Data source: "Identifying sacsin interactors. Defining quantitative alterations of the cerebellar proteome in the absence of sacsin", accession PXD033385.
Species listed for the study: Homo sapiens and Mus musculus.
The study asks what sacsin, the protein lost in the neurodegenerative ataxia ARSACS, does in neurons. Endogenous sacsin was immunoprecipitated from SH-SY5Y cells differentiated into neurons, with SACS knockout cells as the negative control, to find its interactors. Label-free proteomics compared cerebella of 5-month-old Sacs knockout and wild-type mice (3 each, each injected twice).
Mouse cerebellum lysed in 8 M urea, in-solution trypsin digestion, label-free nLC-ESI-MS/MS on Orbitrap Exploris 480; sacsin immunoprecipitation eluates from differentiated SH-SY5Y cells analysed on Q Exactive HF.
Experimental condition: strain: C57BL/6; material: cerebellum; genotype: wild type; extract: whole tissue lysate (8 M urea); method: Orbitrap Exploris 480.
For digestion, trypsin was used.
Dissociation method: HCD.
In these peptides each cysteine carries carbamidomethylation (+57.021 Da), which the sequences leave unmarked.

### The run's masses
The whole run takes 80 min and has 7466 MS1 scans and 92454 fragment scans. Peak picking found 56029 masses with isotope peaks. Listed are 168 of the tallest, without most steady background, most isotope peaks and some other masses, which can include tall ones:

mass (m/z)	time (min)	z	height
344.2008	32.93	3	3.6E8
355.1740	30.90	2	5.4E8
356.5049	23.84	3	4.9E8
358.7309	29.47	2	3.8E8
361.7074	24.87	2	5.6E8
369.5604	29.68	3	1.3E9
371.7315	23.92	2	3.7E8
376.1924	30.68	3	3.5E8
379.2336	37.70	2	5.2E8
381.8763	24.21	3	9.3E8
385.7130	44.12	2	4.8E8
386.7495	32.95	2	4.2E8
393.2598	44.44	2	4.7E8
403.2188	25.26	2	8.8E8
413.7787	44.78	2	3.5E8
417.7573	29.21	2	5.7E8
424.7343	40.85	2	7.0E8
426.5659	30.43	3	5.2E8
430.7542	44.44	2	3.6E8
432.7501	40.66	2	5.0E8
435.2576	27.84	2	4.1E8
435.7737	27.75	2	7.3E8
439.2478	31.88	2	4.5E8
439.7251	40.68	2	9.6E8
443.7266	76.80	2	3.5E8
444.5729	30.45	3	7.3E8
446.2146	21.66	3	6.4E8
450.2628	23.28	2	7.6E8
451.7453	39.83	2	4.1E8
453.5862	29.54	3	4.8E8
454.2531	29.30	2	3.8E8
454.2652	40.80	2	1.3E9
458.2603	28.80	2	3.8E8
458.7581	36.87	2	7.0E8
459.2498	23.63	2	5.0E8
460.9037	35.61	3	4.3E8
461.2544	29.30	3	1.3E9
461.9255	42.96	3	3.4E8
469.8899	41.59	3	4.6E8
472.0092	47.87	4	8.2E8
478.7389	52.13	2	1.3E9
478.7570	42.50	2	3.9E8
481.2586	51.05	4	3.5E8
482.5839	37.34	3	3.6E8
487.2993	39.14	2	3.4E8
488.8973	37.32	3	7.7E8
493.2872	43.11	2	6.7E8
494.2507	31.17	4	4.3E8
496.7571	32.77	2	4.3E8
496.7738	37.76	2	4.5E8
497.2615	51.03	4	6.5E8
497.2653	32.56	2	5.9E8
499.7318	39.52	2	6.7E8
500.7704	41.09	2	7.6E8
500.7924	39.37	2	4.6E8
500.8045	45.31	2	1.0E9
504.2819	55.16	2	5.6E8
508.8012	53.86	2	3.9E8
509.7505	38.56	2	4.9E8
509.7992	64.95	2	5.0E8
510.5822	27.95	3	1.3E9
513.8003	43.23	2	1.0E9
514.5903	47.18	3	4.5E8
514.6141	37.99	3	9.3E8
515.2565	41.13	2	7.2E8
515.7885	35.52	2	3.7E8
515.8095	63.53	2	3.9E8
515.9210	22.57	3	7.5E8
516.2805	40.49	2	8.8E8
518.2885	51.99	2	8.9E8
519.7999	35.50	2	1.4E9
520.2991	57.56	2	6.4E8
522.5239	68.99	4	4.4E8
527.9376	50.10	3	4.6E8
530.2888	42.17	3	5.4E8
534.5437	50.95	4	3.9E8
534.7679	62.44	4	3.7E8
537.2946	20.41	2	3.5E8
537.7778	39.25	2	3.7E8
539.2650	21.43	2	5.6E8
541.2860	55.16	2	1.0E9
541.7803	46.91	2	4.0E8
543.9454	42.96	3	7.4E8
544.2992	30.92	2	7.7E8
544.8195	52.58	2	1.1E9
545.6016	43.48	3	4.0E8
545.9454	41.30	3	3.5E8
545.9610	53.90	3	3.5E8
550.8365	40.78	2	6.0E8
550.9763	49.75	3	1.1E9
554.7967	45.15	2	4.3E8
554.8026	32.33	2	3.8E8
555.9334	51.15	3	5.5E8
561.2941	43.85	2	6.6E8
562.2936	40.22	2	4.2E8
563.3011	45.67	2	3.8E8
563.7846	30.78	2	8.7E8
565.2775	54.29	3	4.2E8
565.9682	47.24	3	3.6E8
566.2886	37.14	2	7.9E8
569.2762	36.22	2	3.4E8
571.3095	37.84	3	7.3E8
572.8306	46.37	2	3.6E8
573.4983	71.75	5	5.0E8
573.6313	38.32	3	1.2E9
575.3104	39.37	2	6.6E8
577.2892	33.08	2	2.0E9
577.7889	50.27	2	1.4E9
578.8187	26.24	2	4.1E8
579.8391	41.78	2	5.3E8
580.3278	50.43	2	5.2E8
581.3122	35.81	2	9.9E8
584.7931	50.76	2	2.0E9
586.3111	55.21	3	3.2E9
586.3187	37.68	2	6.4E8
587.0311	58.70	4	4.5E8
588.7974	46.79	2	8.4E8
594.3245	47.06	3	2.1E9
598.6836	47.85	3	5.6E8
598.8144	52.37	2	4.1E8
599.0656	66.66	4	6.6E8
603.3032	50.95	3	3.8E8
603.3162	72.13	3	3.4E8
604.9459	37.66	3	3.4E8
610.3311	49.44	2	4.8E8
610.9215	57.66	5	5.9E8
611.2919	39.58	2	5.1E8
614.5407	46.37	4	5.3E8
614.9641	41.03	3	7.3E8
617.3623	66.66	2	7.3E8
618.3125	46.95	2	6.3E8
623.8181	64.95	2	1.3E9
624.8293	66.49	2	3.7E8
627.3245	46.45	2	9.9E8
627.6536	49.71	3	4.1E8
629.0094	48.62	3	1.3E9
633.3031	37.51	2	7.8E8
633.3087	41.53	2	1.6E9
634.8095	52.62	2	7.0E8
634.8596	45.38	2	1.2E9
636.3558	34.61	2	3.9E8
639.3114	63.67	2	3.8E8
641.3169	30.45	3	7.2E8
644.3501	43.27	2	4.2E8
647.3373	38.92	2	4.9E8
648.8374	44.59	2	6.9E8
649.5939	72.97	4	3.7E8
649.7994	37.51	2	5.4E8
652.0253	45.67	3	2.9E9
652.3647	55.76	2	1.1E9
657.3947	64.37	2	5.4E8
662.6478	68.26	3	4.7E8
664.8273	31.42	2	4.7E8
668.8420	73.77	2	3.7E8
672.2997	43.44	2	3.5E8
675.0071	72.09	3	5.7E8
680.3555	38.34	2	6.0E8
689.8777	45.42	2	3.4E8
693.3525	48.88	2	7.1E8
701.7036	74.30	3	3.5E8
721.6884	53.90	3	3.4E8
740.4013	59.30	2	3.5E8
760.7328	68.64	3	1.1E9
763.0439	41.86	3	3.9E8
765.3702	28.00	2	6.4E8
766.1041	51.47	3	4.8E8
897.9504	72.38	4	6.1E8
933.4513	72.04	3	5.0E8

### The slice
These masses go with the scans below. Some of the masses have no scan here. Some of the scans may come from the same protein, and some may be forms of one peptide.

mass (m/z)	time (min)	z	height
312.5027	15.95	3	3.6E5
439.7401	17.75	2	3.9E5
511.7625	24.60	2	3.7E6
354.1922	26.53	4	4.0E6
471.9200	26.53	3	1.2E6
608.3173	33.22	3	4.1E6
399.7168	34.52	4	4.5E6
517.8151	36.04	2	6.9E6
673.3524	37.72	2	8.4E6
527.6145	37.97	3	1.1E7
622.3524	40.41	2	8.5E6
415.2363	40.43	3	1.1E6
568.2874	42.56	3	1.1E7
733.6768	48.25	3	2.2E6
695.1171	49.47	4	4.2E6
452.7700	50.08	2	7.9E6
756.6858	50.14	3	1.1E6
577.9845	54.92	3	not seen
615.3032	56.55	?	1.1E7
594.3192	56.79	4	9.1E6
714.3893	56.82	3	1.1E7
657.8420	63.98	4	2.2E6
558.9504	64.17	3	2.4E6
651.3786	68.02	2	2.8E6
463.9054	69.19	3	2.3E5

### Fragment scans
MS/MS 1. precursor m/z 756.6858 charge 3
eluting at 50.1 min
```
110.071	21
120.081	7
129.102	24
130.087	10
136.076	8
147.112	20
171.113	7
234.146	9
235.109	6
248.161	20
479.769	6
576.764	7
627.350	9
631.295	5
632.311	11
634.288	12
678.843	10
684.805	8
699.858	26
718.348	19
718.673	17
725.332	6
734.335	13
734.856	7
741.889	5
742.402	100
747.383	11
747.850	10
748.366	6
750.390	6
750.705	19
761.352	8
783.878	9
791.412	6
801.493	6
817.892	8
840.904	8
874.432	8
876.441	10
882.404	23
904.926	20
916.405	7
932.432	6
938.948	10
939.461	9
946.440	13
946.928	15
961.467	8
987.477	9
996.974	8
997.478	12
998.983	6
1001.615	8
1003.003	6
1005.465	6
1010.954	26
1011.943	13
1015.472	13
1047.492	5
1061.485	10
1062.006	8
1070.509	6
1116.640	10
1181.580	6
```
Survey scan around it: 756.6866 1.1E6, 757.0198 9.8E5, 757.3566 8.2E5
Rank 1: DRFSAAVEECRAELEQETK, 0.99
Labelled peaks: 1010.954 -> b17^2+, 129.102 -> y1-H2O, 882.404 -> b15^2+, 248.161 -> y2, 147.112 -> y1, 750.705 -> parent-H2O^3+, 718.348 -> y18^3+, 946.440 -> b16^2+, 632.311 -> y10^2+, 747.383 -> b7, 1061.485 -> b18^2+, 130.087 -> y1-NH3, 876.441 -> y7, 987.477 -> b9-H2O, 761.352 -> b13^2+, 817.892 -> b14^2+, 120.081 -> F immonium, 998.983 -> y17^2+, 1005.465 -> b9, 631.295 -> b6-NH3

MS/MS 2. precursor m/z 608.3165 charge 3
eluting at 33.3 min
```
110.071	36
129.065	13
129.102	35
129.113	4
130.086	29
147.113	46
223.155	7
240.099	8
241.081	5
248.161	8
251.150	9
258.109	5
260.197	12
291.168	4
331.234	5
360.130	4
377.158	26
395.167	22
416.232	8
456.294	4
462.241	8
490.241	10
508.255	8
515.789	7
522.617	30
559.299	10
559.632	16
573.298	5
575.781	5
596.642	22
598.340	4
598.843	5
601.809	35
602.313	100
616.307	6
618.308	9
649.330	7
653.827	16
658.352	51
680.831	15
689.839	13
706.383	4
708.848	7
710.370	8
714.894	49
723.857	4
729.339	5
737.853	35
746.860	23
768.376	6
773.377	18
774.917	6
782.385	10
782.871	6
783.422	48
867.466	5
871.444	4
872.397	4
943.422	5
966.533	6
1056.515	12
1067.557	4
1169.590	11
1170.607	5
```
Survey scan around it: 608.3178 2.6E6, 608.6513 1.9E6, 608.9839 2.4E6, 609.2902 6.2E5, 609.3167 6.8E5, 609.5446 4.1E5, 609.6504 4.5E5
Rank 1: EQHLLGDRNSVENALK, 0.99
Labelled peaks: 602.313 -> parent-H2O^3+, 658.352 -> y12^2+, 714.894 -> y13^2+, 783.422 -> y14^2+, 147.113 -> y1, 110.071 -> H immonium, 737.853 -> b13-H2O^2+, 601.809 -> y11^2+, 129.102 -> y1-H2O, 522.617 -> y14^3+, 130.086 -> y1-NH3, 377.158 -> b3-H2O, 746.860 -> b13^2+, 395.167 -> b3, 773.377 -> b14-H2O^2+, 680.831 -> b12-H2O^2+, 689.839 -> b12^2+, 260.197 -> y2, 782.385 -> b14^2+, 490.241 -> b4-H2O, 251.150 -> int(HL), 508.255 -> b4, 240.099 -> b2-H2O, 515.789 -> y9^2+, 223.155 -> int(HL-CO), 616.307 -> b11-H2O^2+, 774.917 -> y14-NH3^2+, 258.109 -> b2, 241.081 -> b2-NH3, 331.234 -> y3, 575.781 -> b10^2+, 573.298 -> y10^2+, 706.383 -> y13-NH3^2+, 129.113 -> R immonium

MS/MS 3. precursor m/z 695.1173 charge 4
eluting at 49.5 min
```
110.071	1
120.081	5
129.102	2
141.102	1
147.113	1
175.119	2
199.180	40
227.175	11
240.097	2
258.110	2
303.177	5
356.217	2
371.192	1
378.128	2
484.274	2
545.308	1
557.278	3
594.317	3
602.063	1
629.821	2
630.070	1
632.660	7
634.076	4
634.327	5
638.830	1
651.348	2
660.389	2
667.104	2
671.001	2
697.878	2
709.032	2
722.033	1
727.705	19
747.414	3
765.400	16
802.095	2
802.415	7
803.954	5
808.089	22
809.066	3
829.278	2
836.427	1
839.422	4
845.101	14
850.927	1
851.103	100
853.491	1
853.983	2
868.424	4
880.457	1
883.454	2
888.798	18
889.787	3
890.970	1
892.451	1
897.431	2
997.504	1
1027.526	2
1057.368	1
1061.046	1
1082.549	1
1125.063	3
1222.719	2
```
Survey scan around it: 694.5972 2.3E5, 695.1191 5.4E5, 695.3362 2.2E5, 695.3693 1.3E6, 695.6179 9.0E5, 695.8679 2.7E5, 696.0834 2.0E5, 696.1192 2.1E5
Rank 1: LIEQLGLDDRELVREQTSHLEQR, 0.99
Labelled peaks: 851.103 -> y21^3+, 199.180 -> a2, 808.089 -> y20^3+, 727.705 -> y18^3+, 888.798 -> y22^3+, 765.400 -> y19^3+, 227.175 -> b2, 632.660 -> y15^3+, 303.177 -> y2, 594.317 -> y14^3+, 175.119 -> y1, 258.110 -> int(EQ), 356.217 -> b3, 240.097 -> int(EQ-H2O), 484.274 -> b4, 671.001 -> y16^3+, 371.192 -> int(IEQ), 110.071 -> H immonium, 1082.549 -> y18-NH3^2+, 890.970 -> y14^2+, 545.308 -> y4

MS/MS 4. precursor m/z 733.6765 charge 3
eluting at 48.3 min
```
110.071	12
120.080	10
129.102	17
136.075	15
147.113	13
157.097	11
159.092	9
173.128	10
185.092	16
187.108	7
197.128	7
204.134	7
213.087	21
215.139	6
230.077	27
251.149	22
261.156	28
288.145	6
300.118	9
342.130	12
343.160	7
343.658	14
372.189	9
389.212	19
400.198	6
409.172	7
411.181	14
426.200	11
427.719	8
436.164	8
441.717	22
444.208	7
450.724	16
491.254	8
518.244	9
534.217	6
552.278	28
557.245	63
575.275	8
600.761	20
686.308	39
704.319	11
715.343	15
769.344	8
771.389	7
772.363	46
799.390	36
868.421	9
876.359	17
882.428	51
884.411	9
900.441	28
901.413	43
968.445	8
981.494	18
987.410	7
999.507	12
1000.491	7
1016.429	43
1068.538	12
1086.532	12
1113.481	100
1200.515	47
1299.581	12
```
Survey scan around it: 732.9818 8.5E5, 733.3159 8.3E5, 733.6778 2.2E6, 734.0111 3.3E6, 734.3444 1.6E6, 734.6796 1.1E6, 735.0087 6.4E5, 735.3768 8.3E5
Rank 1: LHCFQLTVSPDEGYYQGGK, 0.99
Labelled peaks: 1113.481 -> y10, 557.245 -> y10^2+, 882.428 -> b7-H2O, 1200.515 -> y11, 772.363 -> y7, 1016.429 -> y9, 901.413 -> y8, 686.308 -> b5, 799.390 -> b6, 261.156 -> y3, 552.278 -> y5, 900.441 -> b7, 441.717 -> b7-H2O^2+, 251.149 -> b2, 213.087 -> int(PD), 600.761 -> y11^2+, 389.212 -> y4, 981.494 -> b8-H2O, 129.102 -> y1-H2O, 450.724 -> b7^2+, 185.092 -> int(SP), 136.075 -> Y immonium, 715.343 -> y6, 411.181 -> b3, 343.658 -> b5^2+, 147.113 -> y1, 1086.532 -> b9, 1299.581 -> y12, 999.507 -> b8, 342.130 -> int(PDE), 110.071 -> H immonium, 1068.538 -> b9-H2O, 157.097 -> int(SP-CO), 120.080 -> F immonium, 372.189 -> y4-NH3, 300.118 -> int(SPD), 491.254 -> b8-H2O^2+, 436.164 -> int(CFQ), 187.108 -> y2-NH3, 204.134 -> y2, 197.128 -> int(LT-H2O), 400.198 -> b6^2+, 215.139 -> int(LT)

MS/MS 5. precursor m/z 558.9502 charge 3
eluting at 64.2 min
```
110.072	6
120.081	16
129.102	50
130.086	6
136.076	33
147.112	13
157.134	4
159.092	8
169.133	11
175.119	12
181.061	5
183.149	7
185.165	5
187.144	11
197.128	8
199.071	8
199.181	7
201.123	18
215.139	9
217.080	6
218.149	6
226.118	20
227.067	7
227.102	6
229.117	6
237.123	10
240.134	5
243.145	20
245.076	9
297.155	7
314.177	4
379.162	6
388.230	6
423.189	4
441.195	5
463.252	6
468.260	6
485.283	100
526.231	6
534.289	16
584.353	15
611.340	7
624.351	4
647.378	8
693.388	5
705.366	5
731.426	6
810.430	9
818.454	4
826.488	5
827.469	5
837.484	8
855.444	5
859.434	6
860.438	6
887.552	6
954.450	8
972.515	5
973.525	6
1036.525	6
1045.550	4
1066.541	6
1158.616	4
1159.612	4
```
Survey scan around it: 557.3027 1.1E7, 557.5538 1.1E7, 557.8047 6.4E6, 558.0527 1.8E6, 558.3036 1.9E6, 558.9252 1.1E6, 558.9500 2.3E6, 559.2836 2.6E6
Rank 1: TYNFLPEYLASTQK, 0.99
Labelled peaks: 129.102 -> y1-H2O, 136.076 -> Y immonium, 120.081 -> F immonium, 534.289 -> y5, 147.112 -> y1, 237.123 -> a2, 810.430 -> y7, 647.378 -> y6, 379.162 -> b3, 1036.525 -> y9, 463.252 -> y4, 526.231 -> b4, 130.086 -> y1-NH3

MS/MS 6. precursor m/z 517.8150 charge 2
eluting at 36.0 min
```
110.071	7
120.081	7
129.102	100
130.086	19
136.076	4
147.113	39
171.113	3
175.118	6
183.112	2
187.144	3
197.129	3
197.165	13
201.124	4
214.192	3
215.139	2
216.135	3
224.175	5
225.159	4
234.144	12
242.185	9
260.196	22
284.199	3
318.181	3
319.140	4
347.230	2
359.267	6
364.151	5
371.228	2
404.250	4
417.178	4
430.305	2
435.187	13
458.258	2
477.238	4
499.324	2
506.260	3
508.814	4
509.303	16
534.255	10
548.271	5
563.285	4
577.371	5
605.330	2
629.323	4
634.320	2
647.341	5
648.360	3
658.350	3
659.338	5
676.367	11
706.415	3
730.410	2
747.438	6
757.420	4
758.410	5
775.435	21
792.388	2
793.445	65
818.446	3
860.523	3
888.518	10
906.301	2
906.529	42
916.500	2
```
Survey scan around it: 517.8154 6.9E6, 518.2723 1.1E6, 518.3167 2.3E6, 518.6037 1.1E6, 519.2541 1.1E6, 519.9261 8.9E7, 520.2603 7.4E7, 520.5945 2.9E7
Rank 1: KLSEFAVLK, 0.99
Labelled peaks: 129.102 -> y1-H2O, 793.445 -> y7, 906.529 -> y8, 147.113 -> y1, 260.196 -> y2, 775.435 -> b7, 130.086 -> y1-NH3, 509.303 -> parent-NH3^2+, 435.187 -> int(SEFA), 676.367 -> b6, 888.518 -> b8, 242.185 -> b2, 120.081 -> F immonium, 359.267 -> y3, 747.438 -> a7, 577.371 -> y5, 758.410 -> b7-NH3, 364.151 -> int(SEF), 224.175 -> b2-H2O, 659.338 -> b6-NH3, 508.814 -> parent-H2O^2+, 225.159 -> b2-NH3, 477.238 -> int(LSEF), 201.124 -> int(LS), 757.420 -> b7-H2O, 171.113 -> int(AV), 706.415 -> y6, 318.181 -> int(FAV), 284.199 -> int(AVL), 214.192 -> a2, 658.350 -> b6-H2O, 860.523 -> a8, 183.112 -> int(LS-H2O), 605.330 -> b5, 430.305 -> y4, 458.258 -> b4

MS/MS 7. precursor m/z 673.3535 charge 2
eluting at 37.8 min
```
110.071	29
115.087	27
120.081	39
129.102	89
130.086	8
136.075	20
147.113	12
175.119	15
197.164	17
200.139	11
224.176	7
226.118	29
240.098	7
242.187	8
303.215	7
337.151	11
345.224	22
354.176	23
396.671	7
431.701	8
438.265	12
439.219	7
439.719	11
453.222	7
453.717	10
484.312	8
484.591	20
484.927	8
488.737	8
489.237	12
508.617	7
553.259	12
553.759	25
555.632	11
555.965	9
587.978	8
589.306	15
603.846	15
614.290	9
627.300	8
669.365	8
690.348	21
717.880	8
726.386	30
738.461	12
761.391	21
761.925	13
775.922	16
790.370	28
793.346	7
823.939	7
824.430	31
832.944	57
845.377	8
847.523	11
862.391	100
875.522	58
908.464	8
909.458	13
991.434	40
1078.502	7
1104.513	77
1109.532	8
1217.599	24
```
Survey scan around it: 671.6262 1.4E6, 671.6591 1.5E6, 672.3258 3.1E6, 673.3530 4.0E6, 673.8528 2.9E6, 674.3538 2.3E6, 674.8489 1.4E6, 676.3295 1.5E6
Rank 1: KILEDAVDEWK, 0.99
Labelled peaks: 862.391 -> y7, 129.102 -> y1-H2O, 1104.513 -> y9, 991.434 -> y8, 1217.599 -> y10, 147.113 -> y1, 242.187 -> b2, 431.701 -> y7^2+, 845.377 -> y7-NH3, 484.312 -> b4, 130.086 -> y1-NH3, 224.176 -> b2-H2O

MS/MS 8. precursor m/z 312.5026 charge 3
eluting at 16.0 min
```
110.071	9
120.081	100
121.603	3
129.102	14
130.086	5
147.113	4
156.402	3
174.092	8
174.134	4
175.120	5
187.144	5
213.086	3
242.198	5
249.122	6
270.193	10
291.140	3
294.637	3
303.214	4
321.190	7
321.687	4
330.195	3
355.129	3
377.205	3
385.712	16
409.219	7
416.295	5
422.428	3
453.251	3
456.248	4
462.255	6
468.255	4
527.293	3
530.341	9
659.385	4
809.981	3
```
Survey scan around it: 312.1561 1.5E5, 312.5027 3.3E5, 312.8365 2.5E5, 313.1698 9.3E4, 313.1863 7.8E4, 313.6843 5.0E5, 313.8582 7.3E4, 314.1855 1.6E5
Rank 1: FEENLRK, 0.99
Labelled peaks: 120.081 -> F immonium, 385.712 -> y6-H2O^2+, 129.102 -> y1-H2O, 270.193 -> int(LR), 530.341 -> y4, 321.190 -> y5-H2O^2+, 249.122 -> a2, 130.086 -> y1-NH3, 242.198 -> int(LR-CO), 416.295 -> y3, 147.113 -> y1, 659.385 -> y5, 303.214 -> y2, 330.195 -> y5^2+

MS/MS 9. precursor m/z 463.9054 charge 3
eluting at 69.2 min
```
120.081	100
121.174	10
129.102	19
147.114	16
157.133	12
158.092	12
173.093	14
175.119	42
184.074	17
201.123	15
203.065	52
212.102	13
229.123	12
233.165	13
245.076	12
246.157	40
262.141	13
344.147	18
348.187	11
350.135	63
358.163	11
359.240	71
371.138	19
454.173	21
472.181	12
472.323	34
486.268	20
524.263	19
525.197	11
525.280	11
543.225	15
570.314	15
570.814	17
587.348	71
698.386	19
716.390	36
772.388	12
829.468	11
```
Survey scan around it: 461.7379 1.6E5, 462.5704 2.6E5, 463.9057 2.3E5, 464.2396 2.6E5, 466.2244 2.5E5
Rank 1: EMQTALEDLLAR, 0.99
Labelled peaks: 587.348 -> y5, 359.240 -> y3, 175.119 -> y1, 246.157 -> y2, 716.390 -> y6, 472.323 -> y4, 371.138 -> b3-H2O, 698.386 -> y6-H2O, 543.225 -> b5-H2O, 570.314 -> y5-NH3, 173.093 -> int(TA), 472.181 -> b4-H2O, 158.092 -> y1-NH3, 245.076 -> int(ED), 829.468 -> y7, 358.163 -> int(LED)

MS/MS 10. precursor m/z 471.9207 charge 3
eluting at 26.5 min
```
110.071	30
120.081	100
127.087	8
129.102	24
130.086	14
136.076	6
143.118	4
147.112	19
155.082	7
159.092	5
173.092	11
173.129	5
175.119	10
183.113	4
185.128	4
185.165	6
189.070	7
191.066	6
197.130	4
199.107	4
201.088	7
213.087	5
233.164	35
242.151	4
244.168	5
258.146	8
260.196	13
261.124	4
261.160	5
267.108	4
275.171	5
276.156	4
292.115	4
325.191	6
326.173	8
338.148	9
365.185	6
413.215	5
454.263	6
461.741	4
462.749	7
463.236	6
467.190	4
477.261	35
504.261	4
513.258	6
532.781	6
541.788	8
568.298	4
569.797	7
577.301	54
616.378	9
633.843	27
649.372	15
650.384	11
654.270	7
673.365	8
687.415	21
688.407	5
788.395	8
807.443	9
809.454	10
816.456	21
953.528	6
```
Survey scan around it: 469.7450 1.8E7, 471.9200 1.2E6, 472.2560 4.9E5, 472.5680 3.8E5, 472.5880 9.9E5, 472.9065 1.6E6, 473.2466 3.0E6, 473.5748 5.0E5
Rank 1: FLAEHEAEALRK, 0.99
Labelled peaks: 120.081 -> F immonium, 577.301 -> y10^2+, 233.164 -> a2, 477.261 -> y8^2+, 110.071 -> H immonium, 633.843 -> y11^2+, 129.102 -> y1-H2O, 687.415 -> y6, 816.456 -> y7, 147.112 -> y1, 130.086 -> y1-NH3, 173.092 -> int(AE-CO), 338.148 -> int(AEH), 616.378 -> y5, 541.788 -> y9^2+, 201.088 -> int(AE), 532.781 -> y9-H2O^2+, 261.160 -> b2, 244.168 -> y4^2+, 267.108 -> int(EH), 467.190 -> int(AEHE), 568.298 -> y10-H2O^2+, 185.128 -> int(LA)

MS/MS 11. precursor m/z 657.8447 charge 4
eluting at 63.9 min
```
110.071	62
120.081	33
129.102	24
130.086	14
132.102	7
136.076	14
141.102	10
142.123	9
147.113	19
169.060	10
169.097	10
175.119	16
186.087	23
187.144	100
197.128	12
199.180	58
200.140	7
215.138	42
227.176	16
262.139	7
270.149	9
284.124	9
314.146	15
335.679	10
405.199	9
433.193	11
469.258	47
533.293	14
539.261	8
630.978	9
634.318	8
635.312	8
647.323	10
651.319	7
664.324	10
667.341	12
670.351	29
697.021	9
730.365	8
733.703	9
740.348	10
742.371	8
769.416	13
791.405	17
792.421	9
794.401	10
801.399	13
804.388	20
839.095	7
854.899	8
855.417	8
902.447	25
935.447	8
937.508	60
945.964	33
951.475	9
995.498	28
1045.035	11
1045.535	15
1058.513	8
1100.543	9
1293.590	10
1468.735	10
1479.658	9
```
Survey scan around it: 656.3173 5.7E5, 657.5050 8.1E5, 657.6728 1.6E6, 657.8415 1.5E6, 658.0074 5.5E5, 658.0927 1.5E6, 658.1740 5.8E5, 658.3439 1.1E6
Rank 1: LLGQQVVSPVKWEQTMHSIYER, 0.99
Labelled peaks: 110.071 -> H immonium, 199.180 -> a2, 945.964 -> y15^2+, 995.498 -> y16^2+, 902.447 -> y14^2+, 227.176 -> b2, 175.119 -> y1, 314.146 -> int(GQQ), 1045.535 -> y17^2+ iso1, 136.076 -> Y immonium, 801.399 -> y20^3+, 667.341 -> y5, 1045.035 -> y17^2+, 740.348 -> y11^2+, 1293.590 -> y10, 1479.658 -> y11, 630.978 -> y15^3+, 697.021 -> y17^3+, 1100.543 -> y18-NH3^2+, 935.447 -> y7, 839.095 -> y21^3+

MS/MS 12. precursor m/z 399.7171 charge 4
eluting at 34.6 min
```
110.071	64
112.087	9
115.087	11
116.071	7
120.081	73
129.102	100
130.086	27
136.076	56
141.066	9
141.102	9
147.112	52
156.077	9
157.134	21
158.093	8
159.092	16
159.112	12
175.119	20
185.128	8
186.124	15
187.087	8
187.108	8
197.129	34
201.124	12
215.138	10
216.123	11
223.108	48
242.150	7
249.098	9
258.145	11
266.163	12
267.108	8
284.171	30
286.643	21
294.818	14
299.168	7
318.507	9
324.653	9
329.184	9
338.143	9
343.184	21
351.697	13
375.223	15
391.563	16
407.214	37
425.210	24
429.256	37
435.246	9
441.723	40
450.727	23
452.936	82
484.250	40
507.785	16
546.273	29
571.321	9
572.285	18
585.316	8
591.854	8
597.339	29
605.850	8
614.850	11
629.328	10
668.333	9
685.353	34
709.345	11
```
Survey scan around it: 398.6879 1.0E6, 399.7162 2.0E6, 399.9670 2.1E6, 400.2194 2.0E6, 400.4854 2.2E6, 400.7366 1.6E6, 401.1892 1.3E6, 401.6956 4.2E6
Rank 1: RMHFLQSVLAEHK, 0.99
Labelled peaks: 129.102 -> y1-H2O, 120.081 -> F immonium, 110.071 -> H immonium, 147.112 -> y1, 484.250 -> y4, 441.723 -> b7-H2O^2+, 407.214 -> b6^2+, 685.353 -> b5, 284.171 -> y2, 597.339 -> y5, 130.086 -> y1-NH3, 425.210 -> b3, 450.727 -> b7^2+, 286.643 -> b4^2+, 343.184 -> b5^2+, 157.134 -> int(LA-CO), 572.285 -> b4, 159.112 -> int(SV-CO), 266.163 -> y2-H2O, 329.184 -> int(LQS), 112.087 -> R-NH3 immonium, 249.098 -> int(EH-H2O), 668.333 -> b5-NH3, 267.108 -> int(EH), 185.128 -> int(LA), 187.108 -> int(SV), 242.150 -> int(LQ), 299.168 -> y5^2+

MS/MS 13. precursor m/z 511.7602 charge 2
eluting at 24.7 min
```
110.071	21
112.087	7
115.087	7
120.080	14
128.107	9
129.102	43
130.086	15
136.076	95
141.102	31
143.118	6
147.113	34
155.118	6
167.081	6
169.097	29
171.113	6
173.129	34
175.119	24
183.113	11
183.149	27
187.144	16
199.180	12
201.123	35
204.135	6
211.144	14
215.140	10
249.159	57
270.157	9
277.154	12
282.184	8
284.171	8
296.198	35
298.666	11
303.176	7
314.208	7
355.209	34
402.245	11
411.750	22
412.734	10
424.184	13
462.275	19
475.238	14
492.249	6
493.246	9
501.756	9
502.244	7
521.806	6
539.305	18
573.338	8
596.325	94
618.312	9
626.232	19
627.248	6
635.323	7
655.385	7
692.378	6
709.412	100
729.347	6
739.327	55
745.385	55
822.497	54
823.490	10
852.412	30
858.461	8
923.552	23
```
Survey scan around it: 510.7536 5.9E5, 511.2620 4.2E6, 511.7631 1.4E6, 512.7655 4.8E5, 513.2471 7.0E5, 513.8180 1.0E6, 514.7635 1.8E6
Rank 1: LYQALDDGK, 0.98
Labelled peaks: 136.076 -> Y immonium, 249.159 -> a2, 129.102 -> y1-H2O, 147.113 -> y1, 130.086 -> y1-NH3, 277.154 -> b2, 618.312 -> y6, 729.347 -> y7-NH3, 204.135 -> y2

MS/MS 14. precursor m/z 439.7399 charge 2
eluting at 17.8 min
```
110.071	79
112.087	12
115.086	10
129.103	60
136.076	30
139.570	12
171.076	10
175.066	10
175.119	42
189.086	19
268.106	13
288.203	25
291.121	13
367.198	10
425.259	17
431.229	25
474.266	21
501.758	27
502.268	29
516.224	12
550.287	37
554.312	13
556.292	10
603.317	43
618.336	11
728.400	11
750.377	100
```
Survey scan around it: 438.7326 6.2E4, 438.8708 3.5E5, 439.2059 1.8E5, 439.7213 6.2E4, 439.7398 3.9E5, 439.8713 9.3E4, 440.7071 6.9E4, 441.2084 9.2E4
Rank 1: KFEGELR, 0.99
Labelled peaks: 750.377 -> y6, 175.119 -> y1, 288.203 -> y2, 431.229 -> parent-NH3^2+, 474.266 -> y4, 112.087 -> R-NH3 immonium

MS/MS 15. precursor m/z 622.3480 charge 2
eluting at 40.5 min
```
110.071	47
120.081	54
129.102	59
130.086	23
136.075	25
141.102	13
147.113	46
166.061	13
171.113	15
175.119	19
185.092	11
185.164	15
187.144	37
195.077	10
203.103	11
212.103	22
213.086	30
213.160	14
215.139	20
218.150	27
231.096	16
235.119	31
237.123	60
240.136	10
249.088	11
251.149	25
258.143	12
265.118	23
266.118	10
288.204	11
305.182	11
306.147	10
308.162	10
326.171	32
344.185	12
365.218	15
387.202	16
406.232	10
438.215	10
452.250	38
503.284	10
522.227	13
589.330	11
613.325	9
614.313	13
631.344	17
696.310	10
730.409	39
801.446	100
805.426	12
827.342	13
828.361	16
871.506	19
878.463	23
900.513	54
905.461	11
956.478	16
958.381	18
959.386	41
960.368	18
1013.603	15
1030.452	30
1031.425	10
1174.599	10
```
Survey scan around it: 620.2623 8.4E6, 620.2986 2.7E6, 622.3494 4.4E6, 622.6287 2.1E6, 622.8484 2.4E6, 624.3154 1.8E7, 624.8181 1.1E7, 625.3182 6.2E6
Rank 1: ETLVAVQQLDK, 0.99
Labelled peaks: 801.446 -> y7, 129.102 -> y1-H2O, 900.513 -> y8, 147.113 -> y1, 730.409 -> y6, 326.171 -> b3-H2O, 213.086 -> b2-H2O, 130.086 -> y1-NH3, 631.344 -> y5, 231.096 -> b2, 1013.603 -> y9, 614.313 -> y5-NH3, 344.185 -> b3, 203.103 -> a2, 503.284 -> y4, 613.325 -> y5-H2O

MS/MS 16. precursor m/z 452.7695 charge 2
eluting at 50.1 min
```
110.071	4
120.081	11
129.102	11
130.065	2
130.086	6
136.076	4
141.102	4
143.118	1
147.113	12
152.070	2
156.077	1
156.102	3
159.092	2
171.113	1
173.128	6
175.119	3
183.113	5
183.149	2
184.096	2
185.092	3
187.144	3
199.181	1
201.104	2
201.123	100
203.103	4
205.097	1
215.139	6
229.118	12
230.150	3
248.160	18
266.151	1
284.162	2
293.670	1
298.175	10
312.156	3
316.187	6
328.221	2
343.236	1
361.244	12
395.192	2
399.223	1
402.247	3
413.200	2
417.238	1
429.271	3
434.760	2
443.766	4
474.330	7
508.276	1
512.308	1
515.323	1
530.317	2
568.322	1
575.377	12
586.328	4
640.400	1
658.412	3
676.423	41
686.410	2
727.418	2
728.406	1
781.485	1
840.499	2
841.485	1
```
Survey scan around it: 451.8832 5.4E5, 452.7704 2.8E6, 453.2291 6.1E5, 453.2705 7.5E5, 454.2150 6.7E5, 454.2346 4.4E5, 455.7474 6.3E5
Rank 1: DLTTILTK, 0.99
Labelled peaks: 201.123 -> a2, 676.423 -> y6, 248.160 -> y2, 361.244 -> y3, 575.377 -> y5, 229.118 -> b2, 147.113 -> y1, 129.102 -> y1-H2O, 298.175 -> int(LTT-H2O), 474.330 -> y4, 215.139 -> int(LT), 130.086 -> y1-NH3, 316.187 -> int(LTT), 443.766 -> parent-H2O^2+, 203.103 -> int(TT), 429.271 -> int(LTTI), 187.144 -> int(LT-CO), 230.150 -> y2-H2O, 185.092 -> int(TT-H2O), 658.412 -> y6-H2O, 312.156 -> b3-H2O, 328.221 -> int(TIL), 413.200 -> b4-H2O, 343.236 -> y3-H2O

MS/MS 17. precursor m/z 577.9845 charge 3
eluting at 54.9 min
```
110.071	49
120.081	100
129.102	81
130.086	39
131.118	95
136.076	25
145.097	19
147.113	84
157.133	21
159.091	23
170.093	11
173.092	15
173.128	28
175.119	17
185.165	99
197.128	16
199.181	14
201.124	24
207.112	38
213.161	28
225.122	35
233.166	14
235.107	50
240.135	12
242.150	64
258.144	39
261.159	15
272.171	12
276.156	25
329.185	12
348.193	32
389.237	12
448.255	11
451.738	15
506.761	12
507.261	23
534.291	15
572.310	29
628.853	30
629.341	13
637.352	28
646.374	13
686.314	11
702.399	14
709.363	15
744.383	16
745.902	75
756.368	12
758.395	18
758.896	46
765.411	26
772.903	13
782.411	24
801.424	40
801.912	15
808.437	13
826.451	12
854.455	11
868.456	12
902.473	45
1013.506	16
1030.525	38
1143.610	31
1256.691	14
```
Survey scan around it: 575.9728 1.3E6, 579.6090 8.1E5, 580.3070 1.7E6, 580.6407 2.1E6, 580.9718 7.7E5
Rank 1: LQSFLLQHQTFLEK, 0.99
Labelled peaks: 120.081 -> F immonium, 147.113 -> y1, 129.102 -> y1-H2O, 745.902 -> y12^2+, 242.150 -> b2, 235.107 -> int(SF), 110.071 -> H immonium, 902.473 -> y7, 801.424 -> y13-NH3^2+, 258.144 -> y2-H2O, 130.086 -> y1-NH3, 207.112 -> int(SF-CO), 1030.525 -> y8, 225.122 -> b2-NH3, 348.193 -> int(SFL), 1143.610 -> y9, 628.853 -> y10^2+, 572.310 -> y9^2+, 637.352 -> y5, 765.411 -> y6, 276.156 -> y2, 507.261 -> y8-NH3^2+, 1013.506 -> y8-NH3, 451.738 -> y7^2+, 261.159 -> int(FL), 233.166 -> int(FL-CO), 1256.691 -> y10, 389.237 -> y3, 329.185 -> b3, 506.761 -> y8-H2O^2+

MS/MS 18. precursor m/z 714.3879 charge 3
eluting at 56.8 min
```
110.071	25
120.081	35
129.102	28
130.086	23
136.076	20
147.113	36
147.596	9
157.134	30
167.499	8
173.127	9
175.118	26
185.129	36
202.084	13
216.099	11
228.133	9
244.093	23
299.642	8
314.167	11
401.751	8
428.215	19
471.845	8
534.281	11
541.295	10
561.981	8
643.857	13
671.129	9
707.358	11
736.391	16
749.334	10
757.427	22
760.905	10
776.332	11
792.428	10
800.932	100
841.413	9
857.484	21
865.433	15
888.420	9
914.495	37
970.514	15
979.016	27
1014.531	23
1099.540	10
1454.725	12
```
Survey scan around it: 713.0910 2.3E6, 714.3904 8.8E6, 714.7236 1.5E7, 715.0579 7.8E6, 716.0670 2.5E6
Rank 1: LAENISNLNNSLRAEELLK, 0.90
Labelled peaks: 800.932 -> y14^2+, 914.495 -> y16^2+, 147.113 -> y1, 185.129 -> b2, 157.134 -> a2, 129.102 -> y1-H2O, 979.016 -> y17^2+, 130.086 -> y1-NH3, 1014.531 -> y18^2+, 244.093 -> int(EN), 757.427 -> y13^2+, 857.484 -> y15^2+, 428.215 -> b4, 970.514 -> y17-NH3^2+, 202.084 -> int(SN), 643.857 -> y11^2+, 314.167 -> b3, 216.099 -> int(EN-CO), 541.295 -> b5, 792.428 -> y14-NH3^2+, 228.133 -> int(NI)

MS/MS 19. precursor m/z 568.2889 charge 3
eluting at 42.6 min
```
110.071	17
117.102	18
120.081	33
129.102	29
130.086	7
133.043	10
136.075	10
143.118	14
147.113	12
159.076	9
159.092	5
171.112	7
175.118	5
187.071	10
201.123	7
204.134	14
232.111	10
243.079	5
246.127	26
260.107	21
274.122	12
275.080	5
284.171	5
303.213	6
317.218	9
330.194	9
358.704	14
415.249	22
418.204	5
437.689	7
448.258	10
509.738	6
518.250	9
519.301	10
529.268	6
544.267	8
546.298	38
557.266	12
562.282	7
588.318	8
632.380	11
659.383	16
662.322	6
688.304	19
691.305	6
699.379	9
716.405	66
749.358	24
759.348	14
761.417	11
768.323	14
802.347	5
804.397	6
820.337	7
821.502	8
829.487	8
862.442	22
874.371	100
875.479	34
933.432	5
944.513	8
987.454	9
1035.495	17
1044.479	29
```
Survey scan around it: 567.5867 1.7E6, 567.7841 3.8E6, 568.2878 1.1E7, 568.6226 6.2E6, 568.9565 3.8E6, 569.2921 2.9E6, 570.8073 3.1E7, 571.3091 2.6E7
Rank 1: DADRVMADLGLNERK, 0.99
Labelled peaks: 874.371 -> b8, 716.405 -> y6, 546.298 -> y4, 129.102 -> y1-H2O, 1044.479 -> b10, 415.249 -> y7^2+, 688.304 -> b6, 659.383 -> y5, 143.118 -> int(LG-CO), 759.348 -> b7, 358.704 -> y6^2+, 147.113 -> y1, 557.266 -> b5, 187.071 -> b2, 987.454 -> b9, 159.076 -> a2, 330.194 -> y5^2+, 699.379 -> y6-NH3, 944.513 -> y8, 829.487 -> y7, 437.689 -> b8^2+, 130.086 -> y1-NH3, 171.112 -> int(LG), 562.282 -> parent-H2O^3+, 529.268 -> y4-NH3, 303.213 -> y2
Another precursor seems to contribute: VCNELAMLGK [z=2] - 204.134 -> y2, 260.107 -> b2, 317.218 -> y3, 448.258 -> y4, 632.380 -> y6, 761.417 -> y7, 1035.495 -> y9

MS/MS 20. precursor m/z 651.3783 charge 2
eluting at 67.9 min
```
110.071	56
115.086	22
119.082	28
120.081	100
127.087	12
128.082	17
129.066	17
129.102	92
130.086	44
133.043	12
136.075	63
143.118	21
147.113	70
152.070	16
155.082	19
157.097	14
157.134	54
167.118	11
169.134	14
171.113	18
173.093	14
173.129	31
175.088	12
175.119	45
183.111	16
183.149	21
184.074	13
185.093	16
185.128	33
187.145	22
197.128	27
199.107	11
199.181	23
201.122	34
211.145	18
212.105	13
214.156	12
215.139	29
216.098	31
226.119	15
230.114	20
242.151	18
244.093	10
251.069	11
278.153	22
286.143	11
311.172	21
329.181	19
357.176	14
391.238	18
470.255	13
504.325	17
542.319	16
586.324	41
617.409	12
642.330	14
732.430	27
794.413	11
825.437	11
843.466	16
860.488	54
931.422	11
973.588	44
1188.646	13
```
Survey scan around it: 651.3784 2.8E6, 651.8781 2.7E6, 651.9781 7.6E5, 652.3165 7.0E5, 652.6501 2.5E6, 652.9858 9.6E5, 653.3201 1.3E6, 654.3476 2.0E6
Rank 1: LSQIQDILLMK, 0.99
Labelled peaks: 129.102 -> y1-H2O, 147.113 -> y1, 860.488 -> y7, 130.086 -> y1-NH3, 973.588 -> y8, 586.324 -> y10-NH3^2+, 201.122 -> b2, 173.129 -> a2, 732.430 -> y6, 278.153 -> y2, 311.172 -> b3-H2O, 329.181 -> b3, 391.238 -> y3, 504.325 -> y4, 542.319 -> y9-H2O^2+, 183.111 -> b2-H2O, 843.466 -> y7-NH3, 357.176 -> int(IQD), 1188.646 -> y10, 617.409 -> y5

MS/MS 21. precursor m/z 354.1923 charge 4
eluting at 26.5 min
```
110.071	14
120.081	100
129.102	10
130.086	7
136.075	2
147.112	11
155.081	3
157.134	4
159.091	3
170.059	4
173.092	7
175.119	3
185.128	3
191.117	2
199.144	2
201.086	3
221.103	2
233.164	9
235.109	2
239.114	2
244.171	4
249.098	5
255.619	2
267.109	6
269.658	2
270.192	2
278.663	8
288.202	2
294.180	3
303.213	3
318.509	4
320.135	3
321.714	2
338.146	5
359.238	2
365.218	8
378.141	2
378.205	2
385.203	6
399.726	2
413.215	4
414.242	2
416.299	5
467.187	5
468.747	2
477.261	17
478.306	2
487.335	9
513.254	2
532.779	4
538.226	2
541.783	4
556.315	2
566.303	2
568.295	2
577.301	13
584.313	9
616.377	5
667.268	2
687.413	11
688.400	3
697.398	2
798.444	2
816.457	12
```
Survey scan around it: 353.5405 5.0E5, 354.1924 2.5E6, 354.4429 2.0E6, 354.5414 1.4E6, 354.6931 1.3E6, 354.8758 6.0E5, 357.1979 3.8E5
The same neutral mass as scan 10, in a different charge state and at about the same time. Recurring here: that scan's y1, y4^2+, y5, y6, y7, y8^2+, y9^2+ and y10^2+.
Rank 1: FLAEHEAEALRK, 0.99
Labelled peaks: 120.081 -> F immonium, 477.261 -> y8^2+, 110.071 -> H immonium, 577.301 -> y10^2+, 816.457 -> y7, 147.112 -> y1, 687.413 -> y6, 129.102 -> y1-H2O, 233.164 -> a2, 487.335 -> y4, 130.086 -> y1-NH3, 173.092 -> int(AE-CO), 267.109 -> int(EH), 385.203 -> y10^3+, 416.299 -> y3, 249.098 -> int(EH-H2O), 338.146 -> int(AEH), 616.377 -> y5, 467.187 -> int(AEHE), 541.783 -> y9^2+, 157.134 -> int(LA-CO), 244.171 -> y4^2+, 318.509 -> y8^3+, 532.779 -> y9-H2O^2+, 185.128 -> int(LA), 303.213 -> y2, 201.086 -> int(AE), 320.135 -> int(AEH-H2O), 399.726 -> y7-H2O^2+, 239.114 -> int(EH-CO), 798.444 -> y7-H2O, 568.295 -> y10-H2O^2+, 468.747 -> y8-NH3^2+, 270.192 -> int(LR)

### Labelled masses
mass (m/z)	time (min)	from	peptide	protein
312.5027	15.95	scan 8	FEENLRK	Syne1
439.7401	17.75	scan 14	KFEGELR	Syne1
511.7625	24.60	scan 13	LYQALDDGK	Syne1
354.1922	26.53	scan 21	FLAEHEAEALRK	Syne1
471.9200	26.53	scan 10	FLAEHEAEALRK	Syne1
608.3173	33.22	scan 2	EQHLLGDRNSVENALK	Syne1
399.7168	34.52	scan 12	RMHFLQSVLAEHK	Syne1
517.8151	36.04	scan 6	KLSEFAVLK	Syne1
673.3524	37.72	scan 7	KILEDAVDEWK	Syne1
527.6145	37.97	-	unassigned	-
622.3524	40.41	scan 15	ETLVAVQQLDK	Syne1
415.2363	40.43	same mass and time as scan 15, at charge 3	ETLVAVQQLDK	Syne1
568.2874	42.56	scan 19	DADRVMADLGLNERK	Syne1
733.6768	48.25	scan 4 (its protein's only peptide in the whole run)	LHCFQLTVSPDEGYYQGGK	Ube2f (rests on one peptide)
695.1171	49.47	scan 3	LIEQLGLDDRELVREQTSHLEQR	Syne1
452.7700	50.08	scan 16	DLTTILTK	Syne1
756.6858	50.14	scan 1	DRFSAAVEECRAELEQETK	Syne1
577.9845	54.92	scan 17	LQSFLLQHQTFLEK	Syne1
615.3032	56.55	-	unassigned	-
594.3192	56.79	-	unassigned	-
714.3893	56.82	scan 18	LAENISNLNNSLRAEELLK	Syne1
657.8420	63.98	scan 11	LLGQQVVSPVKWEQTMHSIYER	Mcat
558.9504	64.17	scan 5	TYNFLPEYLASTQK	Serpinb1a
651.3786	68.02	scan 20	LSQIQDILLMK	Syne1
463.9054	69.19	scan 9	EMQTALEDLLAR	Syne1

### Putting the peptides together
- Scans 1, 2, 3, 6, 7, 8, 9, 10, 12, 13, 14, 15, 16, 17, 18, 19, 20 and 21: 17 peptides of Nesprin-1 (Syne1, Q6ZWR6). These scans cover residues 1029-1047, 1555-1561, 1643-1654, 1754-1766, 2218-2236, 2662-2672, 3775-3786, 4300-4322, 4405-4419, 5121-5129, 5202-5212, 5438-5445, 5634-5640, 6749-6757, 7050-7065, 7454-7467 and 7885-7895 of its 8799 residues.